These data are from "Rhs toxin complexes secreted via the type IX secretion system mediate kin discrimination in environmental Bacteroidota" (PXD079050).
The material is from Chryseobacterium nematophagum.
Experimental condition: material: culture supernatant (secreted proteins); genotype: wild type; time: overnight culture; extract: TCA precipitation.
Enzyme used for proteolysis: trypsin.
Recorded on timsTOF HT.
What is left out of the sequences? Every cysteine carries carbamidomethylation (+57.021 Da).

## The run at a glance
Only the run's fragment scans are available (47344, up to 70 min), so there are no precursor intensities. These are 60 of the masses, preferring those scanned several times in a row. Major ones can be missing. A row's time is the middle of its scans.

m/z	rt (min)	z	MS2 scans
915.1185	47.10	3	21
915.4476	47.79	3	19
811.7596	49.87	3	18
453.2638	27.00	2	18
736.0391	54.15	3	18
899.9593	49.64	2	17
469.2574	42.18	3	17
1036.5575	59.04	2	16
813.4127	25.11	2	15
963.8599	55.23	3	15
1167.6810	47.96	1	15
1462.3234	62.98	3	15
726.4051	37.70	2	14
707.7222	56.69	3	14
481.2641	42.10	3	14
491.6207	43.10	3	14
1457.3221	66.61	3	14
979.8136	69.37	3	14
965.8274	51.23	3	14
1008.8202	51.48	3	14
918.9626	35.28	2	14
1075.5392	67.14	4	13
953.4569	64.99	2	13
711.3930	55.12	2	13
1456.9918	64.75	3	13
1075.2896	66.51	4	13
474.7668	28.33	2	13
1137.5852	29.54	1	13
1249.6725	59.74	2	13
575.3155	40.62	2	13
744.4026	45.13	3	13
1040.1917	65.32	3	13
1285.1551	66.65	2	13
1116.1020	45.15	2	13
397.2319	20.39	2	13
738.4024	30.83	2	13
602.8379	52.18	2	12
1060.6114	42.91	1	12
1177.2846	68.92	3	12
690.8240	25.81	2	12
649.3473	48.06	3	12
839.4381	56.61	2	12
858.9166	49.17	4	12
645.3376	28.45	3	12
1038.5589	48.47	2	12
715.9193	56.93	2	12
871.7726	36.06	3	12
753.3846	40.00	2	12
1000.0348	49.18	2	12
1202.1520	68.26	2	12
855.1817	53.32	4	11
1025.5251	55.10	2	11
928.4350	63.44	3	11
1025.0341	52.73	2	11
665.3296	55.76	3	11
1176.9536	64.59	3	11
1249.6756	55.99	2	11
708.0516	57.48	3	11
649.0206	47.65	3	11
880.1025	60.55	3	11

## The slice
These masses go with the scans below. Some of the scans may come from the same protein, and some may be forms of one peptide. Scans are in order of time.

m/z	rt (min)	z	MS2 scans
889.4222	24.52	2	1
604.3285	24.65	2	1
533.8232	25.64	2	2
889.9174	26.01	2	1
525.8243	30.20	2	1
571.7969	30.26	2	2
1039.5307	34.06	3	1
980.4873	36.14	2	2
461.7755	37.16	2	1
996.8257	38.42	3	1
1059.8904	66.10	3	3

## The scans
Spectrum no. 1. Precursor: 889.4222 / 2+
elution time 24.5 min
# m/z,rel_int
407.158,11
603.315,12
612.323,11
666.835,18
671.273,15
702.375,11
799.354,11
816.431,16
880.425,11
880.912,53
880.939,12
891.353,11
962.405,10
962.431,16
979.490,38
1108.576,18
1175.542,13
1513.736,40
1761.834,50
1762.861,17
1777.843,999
Putative peptide: TYYENKYNVNNVEK, fairly high
Source protein: Uncharacterized protein (D1632_04400, A0A3M7LFU8)
Fragment matches:
y5	603.315
y11-H2O++	666.835
b5	671.273
y6	702.375
b6	799.354
y7	816.431
parent-H2O++	880.425
parent-NH3++	880.912
b7	962.431
y8	979.490
b9	1175.542
y12	1513.736
parent	1777.843

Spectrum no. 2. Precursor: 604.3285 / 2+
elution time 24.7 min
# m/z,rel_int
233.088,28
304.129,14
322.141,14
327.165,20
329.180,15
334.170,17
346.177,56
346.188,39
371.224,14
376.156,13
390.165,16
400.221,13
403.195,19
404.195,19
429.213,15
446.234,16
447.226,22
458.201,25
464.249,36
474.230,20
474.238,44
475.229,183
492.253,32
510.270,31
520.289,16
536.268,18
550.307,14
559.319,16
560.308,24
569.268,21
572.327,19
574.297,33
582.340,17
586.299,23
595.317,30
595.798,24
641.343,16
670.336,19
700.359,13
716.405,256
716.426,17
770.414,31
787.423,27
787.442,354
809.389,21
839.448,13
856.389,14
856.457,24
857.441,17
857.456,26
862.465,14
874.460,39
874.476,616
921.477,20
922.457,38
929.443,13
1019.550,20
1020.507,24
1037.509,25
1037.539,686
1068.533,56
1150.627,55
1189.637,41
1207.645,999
Putative peptide: GIYSALKEGNR, high
Source protein: Uncharacterized protein (D1632_04400, A0A3M7LFU8)
Fragment matches:
YSA-H2O internal	304.129
YSA internal	322.141
b3	334.170
y3	346.188
b4-H2O	403.195
KEGN internal	429.213
y4-NH3	458.201
a5	464.249
b5-H2O	474.238
y4	475.229
b5	492.253
y9-H2O++	510.270
y5-NH3	586.299
parent-H2O++	595.317
y6	716.405
y7-NH3	770.414
y7	787.442
y8-H2O	856.457
y8-NH3	857.441
y8-H2O isotope	857.456
b8	862.465
y8	874.476
y9-NH3	1020.507
y9	1037.539
y10	1150.627
parent	1207.645

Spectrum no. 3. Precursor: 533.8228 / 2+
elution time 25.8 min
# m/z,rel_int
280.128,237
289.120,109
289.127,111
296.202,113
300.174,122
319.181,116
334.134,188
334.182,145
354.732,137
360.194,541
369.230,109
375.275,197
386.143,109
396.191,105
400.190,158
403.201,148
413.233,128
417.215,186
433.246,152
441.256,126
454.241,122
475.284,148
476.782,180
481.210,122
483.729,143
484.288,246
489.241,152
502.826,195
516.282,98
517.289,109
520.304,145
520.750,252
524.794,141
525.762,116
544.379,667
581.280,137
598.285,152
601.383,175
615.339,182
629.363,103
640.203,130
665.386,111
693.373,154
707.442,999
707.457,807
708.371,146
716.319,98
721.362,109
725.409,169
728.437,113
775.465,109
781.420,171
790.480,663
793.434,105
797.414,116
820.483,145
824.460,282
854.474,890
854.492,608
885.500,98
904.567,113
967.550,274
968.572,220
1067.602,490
Putative peptide: VLM[+15.9949]YGIVKK, high
Source protein: Uncharacterized protein (D1632_04400, A0A3M7LFU8)
Fragment matches:
b3	360.194
YGIV internal	433.246
LM[+15.9949]YG internal	481.210
y8++	484.288
b5-CH4SO	516.282
y5	544.379
b6-CH4SO	629.363
b6	693.373
y6	707.442
y7-CH4SO	790.480
y7	854.474
y8	967.550

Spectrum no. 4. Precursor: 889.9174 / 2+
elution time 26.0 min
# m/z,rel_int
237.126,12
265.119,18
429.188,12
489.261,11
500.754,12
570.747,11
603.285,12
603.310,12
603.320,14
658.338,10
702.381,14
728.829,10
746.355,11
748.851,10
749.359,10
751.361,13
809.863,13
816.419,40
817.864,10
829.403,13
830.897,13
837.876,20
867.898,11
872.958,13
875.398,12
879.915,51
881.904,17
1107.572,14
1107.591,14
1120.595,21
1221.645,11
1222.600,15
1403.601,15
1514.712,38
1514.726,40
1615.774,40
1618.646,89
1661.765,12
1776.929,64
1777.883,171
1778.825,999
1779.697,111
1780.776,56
Relative to scan 1, the neutral mass is about 0.99 Da heavier. Shared peaks include scan 1's y5, y6 and y7. Moved by the same mass: that scan's y12 to 1514.712.
Putative peptide: TYYEN[+0.9840]KYNVNNVEK, fairly high
Source protein: Uncharacterized protein (D1632_04400, A0A3M7LFU8)
Fragment matches:
a2	237.126
b2	265.119
y4	489.261
y10-NH3++	603.285
y5	603.310
y6	702.381
y12-H2O++	748.851
y12-NH3++	749.359
y7	816.419
y9	1107.572
y10	1222.600
y12	1514.712
parent	1778.825

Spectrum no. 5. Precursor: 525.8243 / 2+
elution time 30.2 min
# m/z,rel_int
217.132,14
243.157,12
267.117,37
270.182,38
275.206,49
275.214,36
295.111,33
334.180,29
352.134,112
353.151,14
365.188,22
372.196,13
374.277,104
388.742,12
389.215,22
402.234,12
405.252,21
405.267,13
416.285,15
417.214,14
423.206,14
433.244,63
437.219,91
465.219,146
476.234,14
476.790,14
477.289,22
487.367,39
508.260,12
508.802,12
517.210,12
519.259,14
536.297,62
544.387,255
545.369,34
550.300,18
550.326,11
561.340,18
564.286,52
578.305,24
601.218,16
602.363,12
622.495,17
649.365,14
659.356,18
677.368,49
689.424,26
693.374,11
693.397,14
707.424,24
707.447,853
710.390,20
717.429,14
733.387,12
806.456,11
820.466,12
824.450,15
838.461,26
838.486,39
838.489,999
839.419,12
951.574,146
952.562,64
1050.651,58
Against scan 3, this peptide measures about 16.00 Da lighter. Recurring here: scan 3's y5 and y6. Moved by the same mass: that scan's b6 to 677.368, y7 to 838.486, y8 to 951.574.
Putative peptide: VLMYGIVKK, high
Source protein: Uncharacterized protein (D1632_04400, A0A3M7LFU8)
Fragment matches:
GIV internal	270.182
y2	275.206
MYG internal	352.134
y3	374.277
YGIV internal	433.244
LMYG internal	465.219
y4	487.367
y5	544.387
b5	564.286
b6-H2O	659.356
b6	677.368
y6	707.447
y7	838.486
y8	951.574

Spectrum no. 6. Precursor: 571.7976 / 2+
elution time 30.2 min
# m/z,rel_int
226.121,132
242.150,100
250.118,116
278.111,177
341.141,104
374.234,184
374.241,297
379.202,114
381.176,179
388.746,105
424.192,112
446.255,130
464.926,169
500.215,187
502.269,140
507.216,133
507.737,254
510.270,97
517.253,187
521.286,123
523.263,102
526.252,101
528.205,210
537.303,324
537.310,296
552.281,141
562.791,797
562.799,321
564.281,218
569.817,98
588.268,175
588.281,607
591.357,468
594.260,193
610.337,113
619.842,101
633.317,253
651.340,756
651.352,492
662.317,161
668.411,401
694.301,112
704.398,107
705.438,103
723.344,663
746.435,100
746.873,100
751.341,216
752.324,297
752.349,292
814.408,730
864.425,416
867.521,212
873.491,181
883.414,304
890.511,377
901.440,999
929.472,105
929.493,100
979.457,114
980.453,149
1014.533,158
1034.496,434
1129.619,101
Putative peptide: QLSYNYLNK, high
Source protein: Uncharacterized protein (D1632_04400, A0A3M7LFU8)
Fragment matches:
b2	242.150
y3	374.241
SYNY internal	528.205
y4	537.303
parent-H2O++	562.791
b5-H2O	588.281
y5	651.352
b6-H2O	751.341
b6-NH3	752.324
y6	814.408
b7-H2O	864.425
y7	901.440
b8-NH3	979.457
y8	1014.533

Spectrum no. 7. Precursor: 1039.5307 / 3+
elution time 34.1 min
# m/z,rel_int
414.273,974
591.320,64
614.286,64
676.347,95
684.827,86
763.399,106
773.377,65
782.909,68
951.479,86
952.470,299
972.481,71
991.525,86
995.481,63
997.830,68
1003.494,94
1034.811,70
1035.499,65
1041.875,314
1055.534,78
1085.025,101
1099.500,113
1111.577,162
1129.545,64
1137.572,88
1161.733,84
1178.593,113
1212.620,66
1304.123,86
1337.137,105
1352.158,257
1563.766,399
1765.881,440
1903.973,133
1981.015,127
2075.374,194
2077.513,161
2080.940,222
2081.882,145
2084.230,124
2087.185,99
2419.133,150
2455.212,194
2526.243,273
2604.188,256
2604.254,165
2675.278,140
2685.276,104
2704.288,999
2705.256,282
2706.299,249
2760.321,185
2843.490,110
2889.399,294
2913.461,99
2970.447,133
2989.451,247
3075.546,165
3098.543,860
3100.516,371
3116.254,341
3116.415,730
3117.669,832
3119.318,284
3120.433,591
Putative peptide: KVESFATSTGQSKPDNNITYSYNAVPLGK, high
Source protein: Uncharacterized protein (D1632_04400, A0A3M7LFU8)
Fragment matches:
y4	414.273
b5	591.320
b13++	676.347
b7	763.399
b15-H2O++	773.377
b9	951.479
b19++	1003.494
b20++	1085.025
y10	1111.577
y11	1212.620
b25++	1352.158
b15	1563.766
y16	1765.881
y18	1981.015
b22	2419.133
y23	2455.212
y24	2526.243
b24	2604.254
b25-H2O	2685.276
y26	2760.321
y27	2889.399
b27	2913.461
b28	2970.447

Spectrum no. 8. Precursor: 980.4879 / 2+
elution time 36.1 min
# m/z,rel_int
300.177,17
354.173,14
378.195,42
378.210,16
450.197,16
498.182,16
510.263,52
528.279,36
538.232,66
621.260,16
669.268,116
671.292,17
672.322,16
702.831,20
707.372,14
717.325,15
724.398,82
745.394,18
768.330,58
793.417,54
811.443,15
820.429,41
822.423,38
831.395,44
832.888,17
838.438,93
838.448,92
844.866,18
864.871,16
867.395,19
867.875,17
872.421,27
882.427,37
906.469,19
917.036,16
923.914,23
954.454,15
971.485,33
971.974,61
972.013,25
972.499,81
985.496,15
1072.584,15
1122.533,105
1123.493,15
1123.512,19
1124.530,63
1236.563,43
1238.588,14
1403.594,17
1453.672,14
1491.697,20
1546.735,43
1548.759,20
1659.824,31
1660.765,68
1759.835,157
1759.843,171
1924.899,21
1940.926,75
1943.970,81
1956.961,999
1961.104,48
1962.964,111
Putative peptide: TVVGGGGPVNPGTVVMCGSSK, high
Source protein: Uncharacterized protein (D1631_16150, A0A3M7TKC1)
Fragment matches:
y4	378.195
b7-H2O	510.263
b7	528.279
y5	538.232
y6	669.268
b9	724.398
y7	768.330
b10-H2O	820.429
b10	838.438
y8	867.395
parent-H2O++	971.485
parent-NH3++	971.974
y11	1122.533
y12	1236.563
y16	1546.735
y18	1660.765
y19	1759.843

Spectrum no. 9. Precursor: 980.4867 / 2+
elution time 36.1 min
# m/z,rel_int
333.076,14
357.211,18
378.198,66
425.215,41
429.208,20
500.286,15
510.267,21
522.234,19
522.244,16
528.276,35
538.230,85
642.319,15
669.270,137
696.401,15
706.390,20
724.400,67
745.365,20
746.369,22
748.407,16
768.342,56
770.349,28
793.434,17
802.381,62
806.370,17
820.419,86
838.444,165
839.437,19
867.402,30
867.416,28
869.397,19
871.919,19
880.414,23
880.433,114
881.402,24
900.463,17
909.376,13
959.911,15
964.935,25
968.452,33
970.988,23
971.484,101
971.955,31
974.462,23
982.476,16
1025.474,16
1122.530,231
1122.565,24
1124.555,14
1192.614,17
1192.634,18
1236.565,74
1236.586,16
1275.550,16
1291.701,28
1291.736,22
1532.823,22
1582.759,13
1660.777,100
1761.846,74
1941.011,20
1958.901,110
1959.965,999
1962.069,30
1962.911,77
The same precursor as scan 8 and at about the same time. Shared peaks include scan 8's y4, y5, y6, y7, y8, y11, y12 and y18.
Putative peptide: TVVGGGGPVNPGTVVMCGSSK, high
Source protein: Uncharacterized protein (D1631_16150, A0A3M7TKC1)
Fragment matches:
b4	357.211
y4	378.198
a7	500.286
b7-H2O	510.267
b7	528.276
y5	538.230
y6	669.270
a9	696.401
b9-H2O	706.390
b9	724.400
y15++	745.365
y7	768.342
y17++	802.381
b10-H2O	820.419
b10	838.444
y8	867.402
y19-NH3++	871.919
y19++	880.433
y9	968.452
parent-H2O++	971.484
y10	1025.474
y11	1122.530
b14	1192.634
y12	1236.565
b15	1291.701
b17	1582.759
y18	1660.777
parent	1959.965

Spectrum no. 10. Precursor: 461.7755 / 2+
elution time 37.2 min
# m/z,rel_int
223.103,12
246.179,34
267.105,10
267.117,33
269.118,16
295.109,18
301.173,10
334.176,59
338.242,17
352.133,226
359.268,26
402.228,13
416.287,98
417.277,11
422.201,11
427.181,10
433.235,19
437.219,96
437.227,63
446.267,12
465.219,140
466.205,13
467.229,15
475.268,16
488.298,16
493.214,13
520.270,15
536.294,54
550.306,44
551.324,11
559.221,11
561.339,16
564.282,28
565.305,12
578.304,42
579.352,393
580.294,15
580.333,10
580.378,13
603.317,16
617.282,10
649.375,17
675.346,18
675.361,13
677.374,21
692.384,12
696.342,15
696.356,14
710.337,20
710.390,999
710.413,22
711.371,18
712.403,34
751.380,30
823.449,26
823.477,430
Against scan 5, the neutral mass is about 128.10 Da lighter. Shared peaks include scan 5's b5 and b6. Shifted by that mass: that scan's y3 to 246.179 (y2 here), y4 to 359.268 (y3 here), y5 to 416.287 (y4 here), y6 to 579.352 (y5 here), y7 to 710.390 (y6 here).
Putative peptide: VLMYGIVK, high
Source protein: Uncharacterized protein (D1632_04400, A0A3M7LFU8)
Fragment matches:
y2	246.179
MY-CO internal	267.117
MY internal	295.109
YGI internal	334.176
MYG internal	352.133
y3	359.268
y4	416.287
LMYG internal	465.219
a5	536.294
b5	564.282
y5	579.352
a6	649.375
b6	677.374
y6	710.390
y7	823.477

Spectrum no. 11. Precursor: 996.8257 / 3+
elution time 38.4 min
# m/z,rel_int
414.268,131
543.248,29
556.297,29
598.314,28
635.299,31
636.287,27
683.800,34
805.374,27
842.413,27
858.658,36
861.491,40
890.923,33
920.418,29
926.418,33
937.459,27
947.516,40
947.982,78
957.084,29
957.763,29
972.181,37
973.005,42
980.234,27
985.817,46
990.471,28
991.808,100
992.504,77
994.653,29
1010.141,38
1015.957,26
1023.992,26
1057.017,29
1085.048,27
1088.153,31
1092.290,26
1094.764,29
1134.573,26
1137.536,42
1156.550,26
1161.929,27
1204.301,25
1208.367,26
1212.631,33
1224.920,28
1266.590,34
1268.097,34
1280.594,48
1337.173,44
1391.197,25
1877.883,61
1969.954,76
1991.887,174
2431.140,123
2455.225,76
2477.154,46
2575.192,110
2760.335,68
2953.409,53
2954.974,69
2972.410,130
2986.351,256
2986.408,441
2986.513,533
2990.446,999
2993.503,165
Compared with scan 7, this peptide measures about 128.11 Da lighter. Recurring here: scan 7's y4, y11, y23 and y26. Shifted by that mass: scan 7's b7 to 635.299 (b6 here).
Putative peptide: VESFATSTGQSKPDNNITYSYNAVPLGK, fairly high
Source protein: Uncharacterized protein (D1632_04400, A0A3M7LFU8)
Fragment matches:
y4	414.268
y10++	556.297
y11-NH3++	598.314
b6	635.299
b8-H2O	805.374
y8	861.491
b10-H2O	990.471
b21-NH3++	1137.536
y11	1212.631
y25++	1337.173
b18	1877.883
y23	2455.225
b24	2575.192
y26	2760.335

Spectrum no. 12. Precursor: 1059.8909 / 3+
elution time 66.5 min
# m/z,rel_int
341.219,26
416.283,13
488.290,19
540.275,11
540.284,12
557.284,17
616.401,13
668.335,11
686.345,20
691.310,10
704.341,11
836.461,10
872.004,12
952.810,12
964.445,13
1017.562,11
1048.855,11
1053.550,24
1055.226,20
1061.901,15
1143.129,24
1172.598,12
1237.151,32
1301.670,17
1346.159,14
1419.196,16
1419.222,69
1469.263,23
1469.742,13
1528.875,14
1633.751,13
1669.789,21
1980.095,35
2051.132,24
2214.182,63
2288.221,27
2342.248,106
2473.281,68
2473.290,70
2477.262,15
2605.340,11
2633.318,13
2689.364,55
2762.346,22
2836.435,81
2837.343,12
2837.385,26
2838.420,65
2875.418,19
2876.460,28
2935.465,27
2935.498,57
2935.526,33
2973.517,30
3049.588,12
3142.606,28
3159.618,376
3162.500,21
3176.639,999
Putative peptide: not identified
Part of the spectrum fits: QLVFSEMGAYATHNVSNIKLENNSIIVGK [z=3] - b3 341.219, b4 488.290, y6 616.401, y14 1528.875, y18 1980.095, y19 2051.132, y20 2214.182, y22 2342.248, y23 2473.290, y25 2689.364, y26 2836.435, y27 2935.498, b27 2973.517

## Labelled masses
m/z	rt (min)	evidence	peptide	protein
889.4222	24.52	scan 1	TYYENKYNVNNVEK	Uncharacterized protein (A0A3M7LFU8)
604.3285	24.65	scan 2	GIYSALKEGNR	Uncharacterized protein (A0A3M7LFU8)
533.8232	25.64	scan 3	VLM[+15.9949]YGIVKK	Uncharacterized protein (A0A3M7LFU8)
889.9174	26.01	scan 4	TYYEN[+0.9840]KYNVNNVEK	Uncharacterized protein (A0A3M7LFU8)
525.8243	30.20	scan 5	VLMYGIVKK	Uncharacterized protein (A0A3M7LFU8)
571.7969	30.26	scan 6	QLSYNYLNK	Uncharacterized protein (A0A3M7LFU8)
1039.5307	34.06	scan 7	KVESFATSTGQSKPDNNITYSYNAVPLGK	Uncharacterized protein (A0A3M7LFU8)
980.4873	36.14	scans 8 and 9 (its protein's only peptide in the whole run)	TVVGGGGPVNPGTVVMCGSSK	Uncharacterized protein (A0A3M7TKC1) (rests on one peptide)
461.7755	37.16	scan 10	VLMYGIVK	Uncharacterized protein (A0A3M7LFU8)
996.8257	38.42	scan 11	VESFATSTGQSKPDNNITYSYNAVPLGK	Uncharacterized protein (A0A3M7LFU8)
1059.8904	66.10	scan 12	unlabelled	-

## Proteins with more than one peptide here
- Scans 1, 2, 3, 4, 5, 6, 7, 10 and 11: 7 peptides of Uncharacterized protein (D1632_04400, A0A3M7LFU8). These scans cover residues 432-451, 460-488, 494-507 and 542-550 of its 563 residues.